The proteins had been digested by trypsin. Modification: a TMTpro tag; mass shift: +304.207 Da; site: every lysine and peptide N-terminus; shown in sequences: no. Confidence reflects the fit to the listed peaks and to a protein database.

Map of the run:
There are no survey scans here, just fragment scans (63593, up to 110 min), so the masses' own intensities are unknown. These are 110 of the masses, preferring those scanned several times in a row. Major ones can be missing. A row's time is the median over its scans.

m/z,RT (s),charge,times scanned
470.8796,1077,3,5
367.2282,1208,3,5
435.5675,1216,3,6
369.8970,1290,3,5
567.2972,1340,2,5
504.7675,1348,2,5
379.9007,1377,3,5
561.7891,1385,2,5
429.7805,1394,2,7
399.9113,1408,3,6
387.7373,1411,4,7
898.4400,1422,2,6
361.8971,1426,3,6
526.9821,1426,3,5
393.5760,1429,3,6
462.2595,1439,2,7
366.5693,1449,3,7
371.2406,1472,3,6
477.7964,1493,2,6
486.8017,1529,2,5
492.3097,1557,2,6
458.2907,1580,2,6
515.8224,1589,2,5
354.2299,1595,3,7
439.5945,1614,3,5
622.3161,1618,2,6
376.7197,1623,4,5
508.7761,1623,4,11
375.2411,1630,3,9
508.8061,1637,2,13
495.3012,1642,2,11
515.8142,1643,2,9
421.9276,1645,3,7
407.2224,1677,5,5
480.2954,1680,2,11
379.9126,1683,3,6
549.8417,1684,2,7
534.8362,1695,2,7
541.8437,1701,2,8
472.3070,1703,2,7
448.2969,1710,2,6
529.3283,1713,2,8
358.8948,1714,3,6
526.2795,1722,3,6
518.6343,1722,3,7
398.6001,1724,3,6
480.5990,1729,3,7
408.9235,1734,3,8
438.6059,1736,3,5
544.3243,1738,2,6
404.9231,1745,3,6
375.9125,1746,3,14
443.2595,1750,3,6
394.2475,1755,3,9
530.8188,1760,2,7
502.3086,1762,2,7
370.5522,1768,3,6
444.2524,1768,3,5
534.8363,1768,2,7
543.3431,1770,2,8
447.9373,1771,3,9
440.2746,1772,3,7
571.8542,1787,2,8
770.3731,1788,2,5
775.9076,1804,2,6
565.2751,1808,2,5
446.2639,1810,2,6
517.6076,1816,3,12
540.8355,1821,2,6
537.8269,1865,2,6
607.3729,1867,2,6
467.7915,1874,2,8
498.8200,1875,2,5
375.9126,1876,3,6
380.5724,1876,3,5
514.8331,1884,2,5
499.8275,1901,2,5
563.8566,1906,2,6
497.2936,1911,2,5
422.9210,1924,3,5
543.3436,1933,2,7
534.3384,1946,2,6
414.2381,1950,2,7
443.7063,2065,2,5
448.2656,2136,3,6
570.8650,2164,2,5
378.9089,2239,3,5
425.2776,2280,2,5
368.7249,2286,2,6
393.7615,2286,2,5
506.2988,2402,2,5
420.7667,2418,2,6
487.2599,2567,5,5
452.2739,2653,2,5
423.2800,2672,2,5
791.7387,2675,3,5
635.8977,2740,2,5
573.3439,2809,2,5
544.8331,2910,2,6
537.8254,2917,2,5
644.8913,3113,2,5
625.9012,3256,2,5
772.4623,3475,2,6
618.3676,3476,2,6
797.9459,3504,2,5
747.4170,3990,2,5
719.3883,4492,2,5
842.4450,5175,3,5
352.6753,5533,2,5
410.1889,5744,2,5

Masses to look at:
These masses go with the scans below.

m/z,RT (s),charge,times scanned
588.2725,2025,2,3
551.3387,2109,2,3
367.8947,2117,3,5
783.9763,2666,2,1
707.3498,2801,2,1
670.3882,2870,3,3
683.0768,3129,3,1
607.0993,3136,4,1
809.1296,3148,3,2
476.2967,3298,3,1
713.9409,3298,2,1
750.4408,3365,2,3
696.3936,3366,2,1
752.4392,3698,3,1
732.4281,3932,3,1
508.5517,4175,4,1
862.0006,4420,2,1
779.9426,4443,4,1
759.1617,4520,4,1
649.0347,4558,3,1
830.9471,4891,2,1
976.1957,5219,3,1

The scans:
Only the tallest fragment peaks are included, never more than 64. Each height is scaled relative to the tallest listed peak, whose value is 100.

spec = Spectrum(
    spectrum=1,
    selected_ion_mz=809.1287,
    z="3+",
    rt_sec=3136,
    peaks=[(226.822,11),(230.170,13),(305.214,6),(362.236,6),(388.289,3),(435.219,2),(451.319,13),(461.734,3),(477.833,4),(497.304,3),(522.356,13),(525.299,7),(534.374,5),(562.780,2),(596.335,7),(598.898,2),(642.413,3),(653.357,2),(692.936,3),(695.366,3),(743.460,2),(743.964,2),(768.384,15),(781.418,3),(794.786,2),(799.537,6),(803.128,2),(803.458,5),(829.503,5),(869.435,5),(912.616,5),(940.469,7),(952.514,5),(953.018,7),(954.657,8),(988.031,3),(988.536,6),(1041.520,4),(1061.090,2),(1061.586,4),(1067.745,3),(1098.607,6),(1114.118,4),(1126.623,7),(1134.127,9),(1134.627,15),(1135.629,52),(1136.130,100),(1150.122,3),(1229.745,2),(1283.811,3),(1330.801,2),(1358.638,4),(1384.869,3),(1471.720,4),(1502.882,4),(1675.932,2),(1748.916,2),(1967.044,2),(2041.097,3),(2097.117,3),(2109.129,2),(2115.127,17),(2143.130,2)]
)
Rank 1: GYAGDTATTSEIKAK
Confidence: 0.99
Peak assignments: b5 (768.384) | y2 (522.356) | y1 (451.319) | y3 (954.657) | b3 (596.335) | b7 (940.469) | b13^2 M+1 (953.018) | b2 (525.299) | cleaved tag (305.214) | b14^2 M+1 (988.536) | b1 (362.236) | precursor-NH3^3 (803.458) | b13^2 (952.514) | y4^2 (534.374) | b6 (869.435) | y10^2 (829.503) | b11 (1358.638) | y3^2 (477.833) | b12 (1471.720) | b8 (1041.520) | y4 (1067.745) | y6 (1283.811) | y6^2 (642.413) | a2 (497.304) | y7 (1384.869) | y7^2 (692.936) | b14^2 (988.031) | b4 (653.357) | precursor-H2O^3 (803.128) | y5^2 (598.898) | y8^2 M+1 (743.964) | y8^2 (743.460)

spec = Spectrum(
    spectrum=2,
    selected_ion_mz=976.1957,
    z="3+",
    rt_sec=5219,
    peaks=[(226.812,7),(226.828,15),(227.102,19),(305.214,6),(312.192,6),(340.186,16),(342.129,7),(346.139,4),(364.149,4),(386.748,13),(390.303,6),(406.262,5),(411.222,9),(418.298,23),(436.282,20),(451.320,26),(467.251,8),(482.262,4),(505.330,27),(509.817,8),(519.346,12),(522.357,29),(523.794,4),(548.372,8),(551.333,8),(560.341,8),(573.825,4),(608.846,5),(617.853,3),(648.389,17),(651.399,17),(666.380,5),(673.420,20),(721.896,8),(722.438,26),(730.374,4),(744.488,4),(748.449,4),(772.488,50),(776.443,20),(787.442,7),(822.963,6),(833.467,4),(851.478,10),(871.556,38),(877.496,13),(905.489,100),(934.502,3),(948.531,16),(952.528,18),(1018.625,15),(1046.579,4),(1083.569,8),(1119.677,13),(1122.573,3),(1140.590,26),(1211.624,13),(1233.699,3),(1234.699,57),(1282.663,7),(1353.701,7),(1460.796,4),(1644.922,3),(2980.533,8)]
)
Rank 1: TVPAVVFTDPEIAAAGMTEAEAK
Confidence: 0.99
Peak assignments: b9 (1234.699) | b5 (772.488) | b6 (871.556) | y2 (522.357) | b2 (505.330) | y1 (451.320) | y8 (1140.590) | y4 (722.438) | b4 (673.420) | int(PE) (227.102) | y6 (952.528) | y3 (651.399) | int(PEI) (340.186) | b7 (1018.625) | y9 (1211.624) | b8 (1119.677) | y5 (851.478) | int(PEIA) (411.222) | y7 (1083.569) | int(DPE) (342.129) | y11 (1353.701) | y10 (1282.663) | cleaved tag (305.214) | b1 (406.262) | int(FTD) (364.149) | int(FTD-H2O) (346.139) | b11 (1460.796) | int(PEIAA) (482.262) | y5-H2O (833.467) | y8-H2O (1122.573) | b13 (1644.922)

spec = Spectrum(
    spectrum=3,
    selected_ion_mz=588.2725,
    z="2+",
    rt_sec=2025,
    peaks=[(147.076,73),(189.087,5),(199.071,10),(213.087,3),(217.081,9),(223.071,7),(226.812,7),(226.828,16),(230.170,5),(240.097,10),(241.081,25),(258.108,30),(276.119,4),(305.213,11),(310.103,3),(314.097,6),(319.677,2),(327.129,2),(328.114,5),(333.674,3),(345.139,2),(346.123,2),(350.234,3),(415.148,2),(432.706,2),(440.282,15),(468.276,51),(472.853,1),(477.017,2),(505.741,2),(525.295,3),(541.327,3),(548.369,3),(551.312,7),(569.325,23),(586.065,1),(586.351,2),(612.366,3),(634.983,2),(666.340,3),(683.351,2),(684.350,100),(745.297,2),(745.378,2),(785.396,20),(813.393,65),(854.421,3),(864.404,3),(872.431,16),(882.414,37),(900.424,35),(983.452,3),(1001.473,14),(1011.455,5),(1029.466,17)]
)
Rank 1: YTDESEQ
Confidence: 0.99
Peak assignments: b3 (684.350) | y1 (147.076) | b4 (813.393) | b1 (468.276) | b5-H2O (882.414) | b5 (900.424) | y2-H2O (258.108) | b2 (569.325) | a4 (785.396) | b6 (1029.466) | a5 (872.431) | a1 (440.282) | a6 (1001.473) | cleaved tag (305.213) | int(TD-H2O) (199.071) | int(TD) (217.081) | b2-H2O (551.312) | int(TD-CO) (189.087) | b6-H2O (1011.455) | y2 (276.119) | b3-H2O (666.340) | a2 (541.327) | y3-H2O (345.139) | y3-NH3 (346.123)

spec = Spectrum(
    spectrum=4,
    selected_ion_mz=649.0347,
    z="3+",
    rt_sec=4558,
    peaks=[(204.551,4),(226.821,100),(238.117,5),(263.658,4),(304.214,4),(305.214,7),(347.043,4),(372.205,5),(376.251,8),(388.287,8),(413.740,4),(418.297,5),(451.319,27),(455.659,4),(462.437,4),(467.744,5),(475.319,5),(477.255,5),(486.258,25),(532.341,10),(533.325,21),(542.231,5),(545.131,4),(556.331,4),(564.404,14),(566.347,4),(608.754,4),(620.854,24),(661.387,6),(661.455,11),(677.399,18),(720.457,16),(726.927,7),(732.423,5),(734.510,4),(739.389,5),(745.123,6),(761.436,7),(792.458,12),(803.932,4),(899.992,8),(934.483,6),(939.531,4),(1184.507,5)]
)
Rank 1: AVGPYFDETPLK
Confidence: 0.99
Peak assignments: y1 (451.319) | y2 (564.404) | b5 (792.458) | y3 (661.455) | b3 (532.341) | b1 (376.251) | cleaved tag (305.214) | b2 (475.319) | b6 (939.531)

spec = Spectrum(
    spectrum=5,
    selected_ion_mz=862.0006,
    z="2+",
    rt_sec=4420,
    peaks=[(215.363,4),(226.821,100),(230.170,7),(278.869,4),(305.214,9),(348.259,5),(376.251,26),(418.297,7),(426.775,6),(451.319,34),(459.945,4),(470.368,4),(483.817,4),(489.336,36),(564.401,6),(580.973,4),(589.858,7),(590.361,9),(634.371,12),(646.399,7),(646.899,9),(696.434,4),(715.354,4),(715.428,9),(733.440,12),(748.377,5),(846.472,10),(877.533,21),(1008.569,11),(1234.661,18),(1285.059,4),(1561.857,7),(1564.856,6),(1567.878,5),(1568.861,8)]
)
Rank 1: ALPEMPESLK
Confidence: 0.99
Peak assignments: b2 (489.336) | y1 (451.319) | b1 (376.251) | y5 (877.533) | y8 (1234.661) | y6 (1008.569) | b5 (846.472) | b4 (715.428) | cleaved tag (305.214) | y2 (564.401) | a1 (348.259)

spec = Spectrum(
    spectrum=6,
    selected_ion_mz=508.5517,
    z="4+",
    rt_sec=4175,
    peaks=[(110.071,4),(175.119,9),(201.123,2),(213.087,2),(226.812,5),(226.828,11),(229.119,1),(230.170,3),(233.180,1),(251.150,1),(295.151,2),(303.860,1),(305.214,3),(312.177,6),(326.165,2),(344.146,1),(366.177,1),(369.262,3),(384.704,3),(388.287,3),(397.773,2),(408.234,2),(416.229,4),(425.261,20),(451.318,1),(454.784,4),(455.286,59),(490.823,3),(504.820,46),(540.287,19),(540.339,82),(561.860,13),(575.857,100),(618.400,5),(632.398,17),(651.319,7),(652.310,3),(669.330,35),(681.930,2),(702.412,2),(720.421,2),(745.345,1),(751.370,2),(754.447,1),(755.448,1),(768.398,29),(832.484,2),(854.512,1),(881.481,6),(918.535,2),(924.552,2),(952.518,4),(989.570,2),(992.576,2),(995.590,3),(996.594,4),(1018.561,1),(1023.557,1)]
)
Rank 1: KGDVAAIVEDLHR
Confidence: 0.99
Peak assignments: b6^2 (575.857) | b5^2 (540.339) | b3^2 (455.286) | b4^2 (504.820) | y5 (669.330) | y6 (768.398) | y3 (425.261) | y4 (540.287) | b7^2 (632.398) | y1 (175.119) | y5-H2O (651.319) | y2 (312.177) | y7 (881.481) | imm(H) (110.071) | y8 (952.518) | cleaved tag (305.214) | y5-NH3 (652.310) | y6^2 (384.704) | b1^2 (369.262) | y2-NH3 (295.151) | b2^2 (397.773) | int(VE-CO) (201.123) | y3-NH3 (408.234) | b8^2 (681.930) | y5-H2O^2 (326.165) | y6-NH3 (751.370) | int(LH) (251.150) | int(VE) (229.119) | int(DLH) (366.177) | y9 (1023.557) | int(VED) (344.146)

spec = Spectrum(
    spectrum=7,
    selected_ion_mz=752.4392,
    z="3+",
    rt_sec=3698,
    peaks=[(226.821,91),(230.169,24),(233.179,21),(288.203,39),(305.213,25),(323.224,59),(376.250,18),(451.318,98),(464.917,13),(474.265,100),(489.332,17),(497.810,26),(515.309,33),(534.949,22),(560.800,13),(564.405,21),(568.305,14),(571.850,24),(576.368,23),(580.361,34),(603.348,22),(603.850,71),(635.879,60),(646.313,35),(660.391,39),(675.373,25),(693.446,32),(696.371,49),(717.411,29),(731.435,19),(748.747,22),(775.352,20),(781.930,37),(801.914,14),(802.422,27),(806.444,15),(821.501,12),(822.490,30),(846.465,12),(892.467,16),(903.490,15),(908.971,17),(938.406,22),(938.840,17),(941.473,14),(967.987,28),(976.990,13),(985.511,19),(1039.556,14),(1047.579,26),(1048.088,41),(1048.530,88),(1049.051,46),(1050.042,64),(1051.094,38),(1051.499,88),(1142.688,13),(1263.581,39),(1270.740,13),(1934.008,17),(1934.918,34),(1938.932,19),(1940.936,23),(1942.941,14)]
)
Rank 1: LRQQQALQYELEK
Confidence: 0.99
Peak assignments: y1 (451.318) | b8^2 (635.879) | b10^2 (781.930) | y2 (580.361) | b6^2 (515.309) | y3 (693.446) | y4 (822.490) | b9^2 (717.411) | cleaved tag (305.213) | b7^2 (571.850) | b7 (1142.688) | b8 (1270.740)

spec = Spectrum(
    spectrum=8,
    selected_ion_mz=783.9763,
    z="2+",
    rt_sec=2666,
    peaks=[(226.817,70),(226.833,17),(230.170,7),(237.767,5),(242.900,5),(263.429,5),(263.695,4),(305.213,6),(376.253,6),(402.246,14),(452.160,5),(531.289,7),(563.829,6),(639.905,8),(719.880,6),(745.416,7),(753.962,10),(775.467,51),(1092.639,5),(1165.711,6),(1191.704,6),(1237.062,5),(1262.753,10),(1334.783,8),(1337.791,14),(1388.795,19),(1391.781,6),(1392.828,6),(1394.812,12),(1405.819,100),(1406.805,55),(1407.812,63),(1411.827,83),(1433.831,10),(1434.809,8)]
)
Rank 1: AVKEELNR
Confidence: 0.99
Peak assignments: precursor-NH3^2 (775.467) | y3 (402.246) | b6^2 (639.905) | y4 (531.289) | cleaved tag (305.213) | y7 (1191.704) | b7 (1392.828) | b5 (1165.711) | b1 (376.253) | y6 (1092.639)

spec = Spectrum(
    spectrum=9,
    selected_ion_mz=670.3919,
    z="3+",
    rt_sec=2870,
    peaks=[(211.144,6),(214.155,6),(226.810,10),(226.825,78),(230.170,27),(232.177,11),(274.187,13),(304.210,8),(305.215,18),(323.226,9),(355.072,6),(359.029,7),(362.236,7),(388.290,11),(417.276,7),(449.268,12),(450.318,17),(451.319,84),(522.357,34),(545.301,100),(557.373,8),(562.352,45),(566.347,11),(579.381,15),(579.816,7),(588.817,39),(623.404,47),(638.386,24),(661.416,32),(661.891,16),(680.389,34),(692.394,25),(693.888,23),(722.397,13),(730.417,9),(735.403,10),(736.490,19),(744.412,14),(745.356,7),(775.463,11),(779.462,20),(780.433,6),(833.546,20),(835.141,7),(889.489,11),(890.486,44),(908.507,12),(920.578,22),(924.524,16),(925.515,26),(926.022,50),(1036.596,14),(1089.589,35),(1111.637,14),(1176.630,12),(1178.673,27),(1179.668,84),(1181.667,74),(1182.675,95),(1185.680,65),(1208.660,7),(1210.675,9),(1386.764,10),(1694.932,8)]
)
Rank 1: RIQGQSDSPLTAK
Confidence: 0.99
Peak assignments: b7^2 (545.301) | y1 (451.319) | y3 (623.404) | b8^2 (588.817) | b7 (1089.589) | y2 (522.357) | b10^2 (693.888) | y6 (920.578) | y5 (833.546) | y4 (736.490) | cleaved tag (305.215) | b11^2 (744.412) | b8 (1176.630) | b11-H2O^2 (735.403) | b10 (1386.764) | b2-NH3 (557.373) | b8-H2O^2 (579.816) | y5^2 (417.276)
Probable co-eluting peptide: GSLVNDK (2+, m/z 670.90): b2 (449.268) | b3 (562.352) | y2 (566.347) | y3 (680.389) | b5 (775.463) | y4 (779.462) | b6 (890.486)

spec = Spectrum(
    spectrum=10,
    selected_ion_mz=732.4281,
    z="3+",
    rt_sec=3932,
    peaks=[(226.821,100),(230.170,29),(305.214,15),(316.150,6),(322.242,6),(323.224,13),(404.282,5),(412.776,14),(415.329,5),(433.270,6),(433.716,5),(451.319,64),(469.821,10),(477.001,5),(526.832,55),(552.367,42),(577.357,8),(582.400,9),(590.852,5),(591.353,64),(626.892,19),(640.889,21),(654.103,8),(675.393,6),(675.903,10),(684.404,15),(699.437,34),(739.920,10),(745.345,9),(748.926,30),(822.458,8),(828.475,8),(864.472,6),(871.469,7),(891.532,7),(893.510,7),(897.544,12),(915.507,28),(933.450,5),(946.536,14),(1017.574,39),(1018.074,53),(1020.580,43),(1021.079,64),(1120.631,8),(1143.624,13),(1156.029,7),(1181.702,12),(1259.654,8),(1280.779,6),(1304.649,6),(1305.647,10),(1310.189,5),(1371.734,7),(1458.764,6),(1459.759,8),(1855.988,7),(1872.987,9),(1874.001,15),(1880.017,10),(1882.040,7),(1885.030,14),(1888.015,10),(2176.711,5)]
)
Rank 1: KSLDEVSEFTK
Confidence: 0.99
Peak assignments: b5^2 (591.353) | y1 (451.319) | b4^2 (526.832) | y2 (552.367) | y3 (699.437) | b8^2 (748.926) | y5 (915.507) | b6^2 (640.889) | cleaved tag (305.214) | b7^2 (684.404) | b2^2 (412.776) | y7 (1143.624) | b5 (1181.702) | b8-H2O^2 (739.920) | b9^2 (822.458) | y4 (828.475) | y10 M+1 (1459.759) | y9 (1371.734) | b6 (1280.779) | y10 (1458.764) | b10-NH3^2 (864.472) | int(SLD) (316.150) | b7-H2O^2 (675.393)

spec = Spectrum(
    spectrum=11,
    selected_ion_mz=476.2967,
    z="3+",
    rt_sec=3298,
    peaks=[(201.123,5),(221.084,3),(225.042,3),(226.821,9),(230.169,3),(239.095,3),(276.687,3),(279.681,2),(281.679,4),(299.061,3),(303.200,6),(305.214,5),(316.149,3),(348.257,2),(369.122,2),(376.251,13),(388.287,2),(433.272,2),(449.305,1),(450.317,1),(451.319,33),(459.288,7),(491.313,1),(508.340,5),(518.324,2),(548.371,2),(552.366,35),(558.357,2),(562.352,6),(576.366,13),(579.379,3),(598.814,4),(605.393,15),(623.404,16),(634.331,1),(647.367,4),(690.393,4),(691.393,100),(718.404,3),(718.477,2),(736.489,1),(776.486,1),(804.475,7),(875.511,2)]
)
Rank 1: ATVDIATK
Confidence: 0.99
Peak assignments: b4 (691.393) | y2 (552.366) | y1 (451.319) | y3 (623.404) | y3-H2O (605.393) | b3 (576.366) | b1 (376.251) | b5 (804.475) | b2-H2O (459.288) | y3-H2O^2 (303.200) | cleaved tag (305.214) | int(TV) (201.123) | y2^2 (276.687) | int(TVD) (316.149) | a3 (548.371) | b6 (875.511) | b3-H2O (558.357) | y4-H2O (718.477) | a1 (348.257) | a2 (449.305) | y4 (736.489) | a5 (776.486)

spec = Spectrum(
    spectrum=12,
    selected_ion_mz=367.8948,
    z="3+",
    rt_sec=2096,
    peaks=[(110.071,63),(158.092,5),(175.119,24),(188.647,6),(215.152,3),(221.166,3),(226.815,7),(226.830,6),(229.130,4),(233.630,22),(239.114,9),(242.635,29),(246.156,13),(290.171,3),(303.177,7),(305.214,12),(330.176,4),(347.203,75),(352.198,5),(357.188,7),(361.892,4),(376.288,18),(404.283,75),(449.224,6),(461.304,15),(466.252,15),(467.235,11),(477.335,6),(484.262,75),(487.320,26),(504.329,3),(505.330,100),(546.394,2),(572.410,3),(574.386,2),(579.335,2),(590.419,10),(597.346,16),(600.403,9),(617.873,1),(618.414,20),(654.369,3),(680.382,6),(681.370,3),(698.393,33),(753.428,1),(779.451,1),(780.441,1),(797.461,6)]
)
Rank 1: VTIHTAR
Confidence: 0.99
Peak assignments: b2 (505.330) | y4 (484.262) | b1 (404.283) | y3 (347.203) | imm(H) (110.071) | y6 (698.393) | y4^2 (242.635) | b2-H2O (487.320) | y1 (175.119) | y4-H2O^2 (233.630) | b3 (618.414) | a1 (376.288) | y5 (597.346) | y4-H2O (466.252) | y2 (246.156) | cleaved tag (305.214) | y4-NH3 (467.235) | a3 (590.419) | b3-H2O (600.403) | int(HT) (239.114) | y6-H2O (680.382) | a2 (477.335) | y1-NH3 (158.092) | int(TIH) (352.198) | precursor-H2O^3 (361.892) | y3-NH3 (330.176) | y2-NH3 (229.130) | y5-H2O^2 (290.171) | y6-NH3 (681.370) | y5-H2O (579.335)

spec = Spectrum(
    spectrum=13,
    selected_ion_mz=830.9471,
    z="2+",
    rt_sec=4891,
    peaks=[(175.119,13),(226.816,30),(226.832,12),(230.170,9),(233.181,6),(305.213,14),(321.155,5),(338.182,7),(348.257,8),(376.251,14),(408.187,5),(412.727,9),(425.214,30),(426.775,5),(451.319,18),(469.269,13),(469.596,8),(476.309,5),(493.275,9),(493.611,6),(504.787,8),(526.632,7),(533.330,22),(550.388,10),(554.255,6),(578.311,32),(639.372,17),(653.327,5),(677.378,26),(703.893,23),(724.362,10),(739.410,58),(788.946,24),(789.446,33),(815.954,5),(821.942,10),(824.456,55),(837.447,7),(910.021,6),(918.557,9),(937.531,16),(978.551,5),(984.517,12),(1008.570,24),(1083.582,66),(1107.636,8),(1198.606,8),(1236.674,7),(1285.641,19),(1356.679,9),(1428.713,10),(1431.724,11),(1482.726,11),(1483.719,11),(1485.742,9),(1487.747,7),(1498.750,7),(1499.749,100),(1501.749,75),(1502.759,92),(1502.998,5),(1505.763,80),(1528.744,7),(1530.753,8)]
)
Rank 1: ASDVFLAVESYR
Confidence: 0.99
Peak assignments: y9 (1083.582) | b3 (578.311) | y3 (425.214) | b4 (677.378) | b7 (1008.570) | y11 (1285.641) | b6 (937.531) | b1 (376.251) | cleaved tag (305.213) | y1 (175.119) | y8 (984.517) | y6 (724.362) | precursor-H2O^2 (821.942) | a1 (348.257) | b8 (1107.636) | y10 (1198.606) | y2 (338.182) | y7 (837.447) | b9 (1236.674) | y4 (554.255) | y3-NH3 (408.187) | y2-NH3 (321.155) | y5 (653.327)

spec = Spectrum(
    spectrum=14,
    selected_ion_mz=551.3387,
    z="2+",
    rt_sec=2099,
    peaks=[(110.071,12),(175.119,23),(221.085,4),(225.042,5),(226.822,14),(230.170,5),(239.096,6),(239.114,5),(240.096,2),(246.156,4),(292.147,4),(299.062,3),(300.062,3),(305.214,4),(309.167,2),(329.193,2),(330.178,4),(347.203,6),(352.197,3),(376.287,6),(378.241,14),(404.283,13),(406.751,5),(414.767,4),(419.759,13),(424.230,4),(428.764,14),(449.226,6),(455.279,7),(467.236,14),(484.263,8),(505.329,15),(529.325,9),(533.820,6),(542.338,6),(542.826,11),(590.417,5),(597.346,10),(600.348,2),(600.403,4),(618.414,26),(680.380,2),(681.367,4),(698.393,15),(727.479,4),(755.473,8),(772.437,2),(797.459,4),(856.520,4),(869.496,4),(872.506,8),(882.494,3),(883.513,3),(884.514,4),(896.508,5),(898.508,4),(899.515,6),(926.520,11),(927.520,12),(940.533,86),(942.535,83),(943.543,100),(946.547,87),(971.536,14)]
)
The same neutral mass as scan 12, at another charge and at about the same time. Recurring here: that scan's b2, b3, y1, y2, y3, y4, y5 and y6.
Rank 1: VTIHTAR
Confidence: 0.99
Peak assignments: b3 (618.414) | y1 (175.119) | b2 (505.329) | y6 (698.393) | y4-NH3 (467.236) | b5^2 (428.764) | b4^2 (378.241) | b5-H2O^2 (419.759) | b1 (404.283) | imm(H) (110.071) | precursor-NH3^2 (542.826) | y5 (597.346) | y4 (484.263) | b4 (755.473) | b6-H2O^2 (455.279) | precursor-H2O^2 (542.338) | a1 (376.287) | y3 (347.203) | a3 (590.417) | b3-H2O (600.403) | y2 (246.156) | a4 (727.479) | b5 (856.520) | y6-NH3 (681.367) | y3-NH3 (330.178) | cleaved tag (305.214) | int(TIH) (352.197) | y3-H2O (329.193) | y6-H2O (680.380)

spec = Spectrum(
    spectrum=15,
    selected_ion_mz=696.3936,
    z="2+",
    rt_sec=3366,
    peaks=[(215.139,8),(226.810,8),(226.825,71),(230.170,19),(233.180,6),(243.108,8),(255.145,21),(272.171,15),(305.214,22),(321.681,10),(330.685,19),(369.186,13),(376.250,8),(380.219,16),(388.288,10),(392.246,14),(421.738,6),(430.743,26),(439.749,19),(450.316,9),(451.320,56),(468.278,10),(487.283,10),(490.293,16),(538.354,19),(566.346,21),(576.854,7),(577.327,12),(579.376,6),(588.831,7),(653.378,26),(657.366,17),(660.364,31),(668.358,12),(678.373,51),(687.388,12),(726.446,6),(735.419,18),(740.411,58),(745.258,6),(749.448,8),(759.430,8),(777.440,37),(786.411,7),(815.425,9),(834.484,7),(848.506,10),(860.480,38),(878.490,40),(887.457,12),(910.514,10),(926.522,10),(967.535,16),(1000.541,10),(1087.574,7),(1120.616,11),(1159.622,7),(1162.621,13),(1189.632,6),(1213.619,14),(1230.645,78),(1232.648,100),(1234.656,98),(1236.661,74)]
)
Rank 1: SLTELTGNPR
Confidence: 0.90
Peak assignments: cleaved tag (305.214) | y2-NH3 (255.145) | b4 (735.419) | y6 (657.366) | y2 (272.171) | b1 (392.246) | y3-NH3 (369.186) | y8 (887.457) | precursor-H2O^2 (687.388) | b8 (1120.616) | y9 (1000.541) | b5 (848.506) | y7 (786.411)

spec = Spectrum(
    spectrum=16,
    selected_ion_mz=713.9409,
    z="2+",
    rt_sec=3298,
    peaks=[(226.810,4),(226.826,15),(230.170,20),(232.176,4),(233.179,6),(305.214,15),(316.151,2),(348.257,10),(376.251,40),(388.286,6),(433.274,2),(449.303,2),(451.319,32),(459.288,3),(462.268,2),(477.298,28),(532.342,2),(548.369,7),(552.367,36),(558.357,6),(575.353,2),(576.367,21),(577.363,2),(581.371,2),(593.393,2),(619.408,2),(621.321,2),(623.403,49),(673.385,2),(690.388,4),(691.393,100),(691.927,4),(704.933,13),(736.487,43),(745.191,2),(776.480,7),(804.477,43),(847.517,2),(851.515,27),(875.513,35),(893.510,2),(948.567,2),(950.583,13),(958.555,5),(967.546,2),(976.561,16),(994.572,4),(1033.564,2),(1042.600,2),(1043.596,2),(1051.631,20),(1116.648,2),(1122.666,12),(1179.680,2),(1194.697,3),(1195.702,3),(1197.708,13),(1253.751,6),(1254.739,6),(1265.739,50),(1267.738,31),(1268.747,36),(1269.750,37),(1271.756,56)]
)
Same neutral mass as scan 11, at another charge and at about the same time. Recurring here: scan 11's b3, b4, b5, b6, y1, y2, y3 and y4.
Rank 1: ATVDIATK
Confidence: 0.99
Peak assignments: b4 (691.393) | y3 (623.403) | y4 (736.487) | b5 (804.477) | b1 (376.251) | y2 (552.367) | b6 (875.513) | y1 (451.319) | b2 (477.298) | y5 (851.515) | b3 (576.367) | y7 (1051.631) | b7 (976.561) | cleaved tag (305.214) | y6 (950.583) | precursor-H2O^2 (704.933) | a1 (348.257) | a3 (548.369) | a5 (776.480) | b3-H2O (558.357) | b7-H2O (958.555) | b2-H2O (459.288) | a2 (449.303) | b4-H2O (673.385) | a6 (847.517) | a7 (948.567) | int(TVD) (316.151)

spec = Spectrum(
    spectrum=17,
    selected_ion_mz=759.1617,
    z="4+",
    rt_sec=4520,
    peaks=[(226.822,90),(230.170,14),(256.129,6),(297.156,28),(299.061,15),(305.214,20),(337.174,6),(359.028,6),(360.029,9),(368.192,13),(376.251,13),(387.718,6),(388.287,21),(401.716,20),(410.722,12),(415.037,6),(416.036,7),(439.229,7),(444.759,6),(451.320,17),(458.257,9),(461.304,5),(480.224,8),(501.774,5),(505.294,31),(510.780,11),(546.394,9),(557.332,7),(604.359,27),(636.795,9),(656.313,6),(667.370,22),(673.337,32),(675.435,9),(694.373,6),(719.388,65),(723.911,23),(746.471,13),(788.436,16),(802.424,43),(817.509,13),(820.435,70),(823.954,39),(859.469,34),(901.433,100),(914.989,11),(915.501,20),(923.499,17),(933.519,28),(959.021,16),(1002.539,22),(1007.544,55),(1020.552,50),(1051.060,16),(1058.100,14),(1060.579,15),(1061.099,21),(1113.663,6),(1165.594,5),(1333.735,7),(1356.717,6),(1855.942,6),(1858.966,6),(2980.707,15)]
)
Rank 1: AEVDTLSPAQAAELKPMPQSWR
Confidence: 0.99
Peak assignments: y7 (901.433) | b5 (820.435) | b4 (719.388) | y15^2 (1007.544) | b7 (1020.552) | b5-H2O (802.424) | y11^2 (823.954) | y12^2 (859.469) | y5 (673.337) | b2 (505.294) | b6 (933.519) | int(PAQ) (297.156) | b3 (604.359) | y9^2 (723.911) | b7-H2O (1002.539) | y8^2 (667.370) | cleaved tag (305.214) | b6-H2O (915.501) | y13^2 (923.499) | y14^2 (959.021) | y10^2 (788.436) | y16^2 (1051.060) | b15-H2O^2 (1058.100) | int(AELK) (746.471) | b1 (376.251) | int(PAQA) (368.192) | y13-NH3^2 (914.989) | int(ELK) (675.435) | int(LK) (546.394) | y8 (1333.735) | int(PAQAA) (439.229) | y5^2 (337.174) | y5-NH3 (656.313) | int(SPA) (256.129)

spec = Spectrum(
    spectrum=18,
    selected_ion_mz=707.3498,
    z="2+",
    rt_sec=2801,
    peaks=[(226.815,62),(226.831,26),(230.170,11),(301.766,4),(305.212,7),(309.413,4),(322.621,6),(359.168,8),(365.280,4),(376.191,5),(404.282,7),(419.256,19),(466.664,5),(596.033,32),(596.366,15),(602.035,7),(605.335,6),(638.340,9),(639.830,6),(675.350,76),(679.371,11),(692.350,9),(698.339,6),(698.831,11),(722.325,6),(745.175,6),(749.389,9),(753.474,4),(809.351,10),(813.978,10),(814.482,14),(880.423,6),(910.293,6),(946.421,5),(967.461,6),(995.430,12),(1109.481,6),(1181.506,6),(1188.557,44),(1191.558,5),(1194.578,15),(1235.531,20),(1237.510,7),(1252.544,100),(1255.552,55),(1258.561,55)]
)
Rank 1: NWSGMSASGGR
Confidence: 0.99
Peak assignments: b3-NH3 (675.350) | b1 (419.256) | y10 (995.430) | precursor-NH3^2 (698.831) | y9 (809.351) | b4 (749.389) | y4-NH3 (359.168) | cleaved tag (305.212) | precursor-H2O^2 (698.339) | y8 (722.325) | b2 (605.335) | b5 (880.423) | b6 (967.461) | y4 (376.191)

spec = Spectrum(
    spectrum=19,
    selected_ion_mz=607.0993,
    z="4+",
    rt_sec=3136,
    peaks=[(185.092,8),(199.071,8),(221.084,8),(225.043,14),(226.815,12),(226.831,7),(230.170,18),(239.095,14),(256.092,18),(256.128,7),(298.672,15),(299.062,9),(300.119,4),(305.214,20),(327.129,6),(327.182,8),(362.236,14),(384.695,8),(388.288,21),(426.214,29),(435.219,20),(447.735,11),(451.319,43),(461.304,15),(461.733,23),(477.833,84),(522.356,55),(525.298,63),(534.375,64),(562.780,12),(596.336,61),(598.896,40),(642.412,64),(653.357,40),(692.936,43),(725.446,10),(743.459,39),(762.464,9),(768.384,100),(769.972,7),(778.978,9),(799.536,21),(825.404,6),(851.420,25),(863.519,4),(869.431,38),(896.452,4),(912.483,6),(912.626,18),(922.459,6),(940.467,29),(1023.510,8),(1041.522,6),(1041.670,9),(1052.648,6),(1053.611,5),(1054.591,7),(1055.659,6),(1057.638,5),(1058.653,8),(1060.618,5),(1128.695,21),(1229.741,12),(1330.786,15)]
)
Same neutral mass as scan 1, in a different charge state and at about the same time. Shared peaks include scan 1's y1, y2, y3^2, y4^2, y5^2, y6^2, y7^2 and y8^2.
Rank 1: GYAGDTATTSEIKAK
Confidence: 0.99
Peak assignments: b5 (768.384) | y3^2 (477.833) | y6^2 (642.412) | y4^2 (534.375) | b2 (525.298) | b3 (596.336) | y2 (522.356) | y1 (451.319) | y7^2 (692.936) | b4 (653.357) | y5^2 (598.896) | y8^2 (743.459) | b6 (869.431) | b7 (940.467) | b6-H2O (851.420) | cleaved tag (305.214) | b1 (362.236) | y9^2 (778.978) | int(SEIK) (762.464) | b8-H2O (1023.510) | y9-H2O^2 (769.972) | b7-H2O (922.459) | b8 (1041.522)

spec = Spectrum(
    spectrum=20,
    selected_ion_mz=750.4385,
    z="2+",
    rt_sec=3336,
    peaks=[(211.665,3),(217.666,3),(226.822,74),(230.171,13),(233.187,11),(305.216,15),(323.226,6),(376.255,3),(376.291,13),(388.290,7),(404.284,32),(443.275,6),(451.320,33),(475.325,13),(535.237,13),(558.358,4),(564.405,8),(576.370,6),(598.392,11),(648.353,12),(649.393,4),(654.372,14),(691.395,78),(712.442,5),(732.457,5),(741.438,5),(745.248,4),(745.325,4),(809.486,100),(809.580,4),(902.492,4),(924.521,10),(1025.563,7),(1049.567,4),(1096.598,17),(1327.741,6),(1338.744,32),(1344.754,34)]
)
Rank 1: VATDPNFK
Confidence: 0.99
Peak assignments: y4 (809.486) | b4 (691.395) | y1 (451.320) | b1 (404.284) | y7 (1096.598) | cleaved tag (305.216) | b2 (475.325) | a1 (376.291) | y2 (598.392) | y5 (924.521) | y6 (1025.563) | b3 (576.370) | y3 (712.442) | precursor-H2O^2 (741.438) | b7 (1049.567) | b6 (902.492) | b3-H2O (558.358)

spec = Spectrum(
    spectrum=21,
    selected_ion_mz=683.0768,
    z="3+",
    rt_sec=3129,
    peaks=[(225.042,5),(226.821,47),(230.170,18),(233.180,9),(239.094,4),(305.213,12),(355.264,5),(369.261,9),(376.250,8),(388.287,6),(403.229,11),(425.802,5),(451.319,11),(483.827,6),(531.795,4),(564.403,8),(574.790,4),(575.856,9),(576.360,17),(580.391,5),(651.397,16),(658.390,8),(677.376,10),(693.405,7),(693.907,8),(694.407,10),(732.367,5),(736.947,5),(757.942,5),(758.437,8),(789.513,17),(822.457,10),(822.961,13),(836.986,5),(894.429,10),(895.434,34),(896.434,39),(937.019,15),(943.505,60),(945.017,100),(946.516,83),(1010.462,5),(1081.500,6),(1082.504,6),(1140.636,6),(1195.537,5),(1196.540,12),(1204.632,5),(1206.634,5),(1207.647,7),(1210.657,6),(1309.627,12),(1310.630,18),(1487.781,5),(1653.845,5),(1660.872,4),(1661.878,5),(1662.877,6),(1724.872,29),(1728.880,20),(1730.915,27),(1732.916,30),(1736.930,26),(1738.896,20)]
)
Rank 1: AAESGVSRPVPQLK
Confidence: 0.90
Peak assignments: y4 (789.513) | cleaved tag (305.213) | y1 (451.319) | b1 (376.250) | y2 (564.403) | b8^2 (531.795)

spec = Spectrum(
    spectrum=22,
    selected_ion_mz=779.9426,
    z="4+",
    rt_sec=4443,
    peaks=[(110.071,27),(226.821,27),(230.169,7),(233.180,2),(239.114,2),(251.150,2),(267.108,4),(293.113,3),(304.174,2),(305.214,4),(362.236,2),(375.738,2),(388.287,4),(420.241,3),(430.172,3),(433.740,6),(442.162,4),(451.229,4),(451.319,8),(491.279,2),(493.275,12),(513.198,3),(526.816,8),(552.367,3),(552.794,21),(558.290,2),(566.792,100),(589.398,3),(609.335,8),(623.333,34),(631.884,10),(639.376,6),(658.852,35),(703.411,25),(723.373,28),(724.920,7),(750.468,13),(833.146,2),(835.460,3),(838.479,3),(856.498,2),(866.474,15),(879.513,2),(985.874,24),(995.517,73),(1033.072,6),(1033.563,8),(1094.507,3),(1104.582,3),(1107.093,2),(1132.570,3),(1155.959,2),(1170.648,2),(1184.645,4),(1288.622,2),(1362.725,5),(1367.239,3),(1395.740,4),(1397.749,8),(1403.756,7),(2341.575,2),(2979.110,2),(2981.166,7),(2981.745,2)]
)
Rank 1: GEEKPIWIYDRLEEPTTK
Confidence: 0.90
Peak assignments: y4 (750.468) | b6^2 (631.884) | y1 (451.319) | b4^2 (526.816) | b7^2 (724.920) | y8^2 (639.376) | y14^2 (1033.072) | cleaved tag (305.214) | y2 (552.367) | b1 (362.236) | y4^2 (375.738) | y5 (879.513) | b2 (491.279) | y15^3 (833.146)

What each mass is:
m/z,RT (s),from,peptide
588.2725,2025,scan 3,YTDESEQ
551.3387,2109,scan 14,VTIHTAR
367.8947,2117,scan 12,VTIHTAR
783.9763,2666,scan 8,AVKEELNR
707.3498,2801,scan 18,NWSGMSASGGR
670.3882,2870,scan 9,RIQGQSDSPLTAK
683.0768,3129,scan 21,AAESGVSRPVPQLK
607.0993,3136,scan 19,GYAGDTATTSEIKAK
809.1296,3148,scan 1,GYAGDTATTSEIKAK
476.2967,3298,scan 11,ATVDIATK
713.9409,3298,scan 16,ATVDIATK
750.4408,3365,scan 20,VATDPNFK
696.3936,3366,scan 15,SLTELTGNPR
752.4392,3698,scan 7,LRQQQALQYELEK
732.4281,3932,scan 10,KSLDEVSEFTK
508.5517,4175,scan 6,KGDVAAIVEDLHR
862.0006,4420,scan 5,ALPEMPESLK
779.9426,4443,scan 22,GEEKPIWIYDRLEEPTTK
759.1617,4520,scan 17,AEVDTLSPAQAAELKPMPQSWR
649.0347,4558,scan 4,AVGPYFDETPLK
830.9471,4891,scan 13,ASDVFLAVESYR
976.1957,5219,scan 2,TVPAVVFTDPEIAAAGMTEAEAK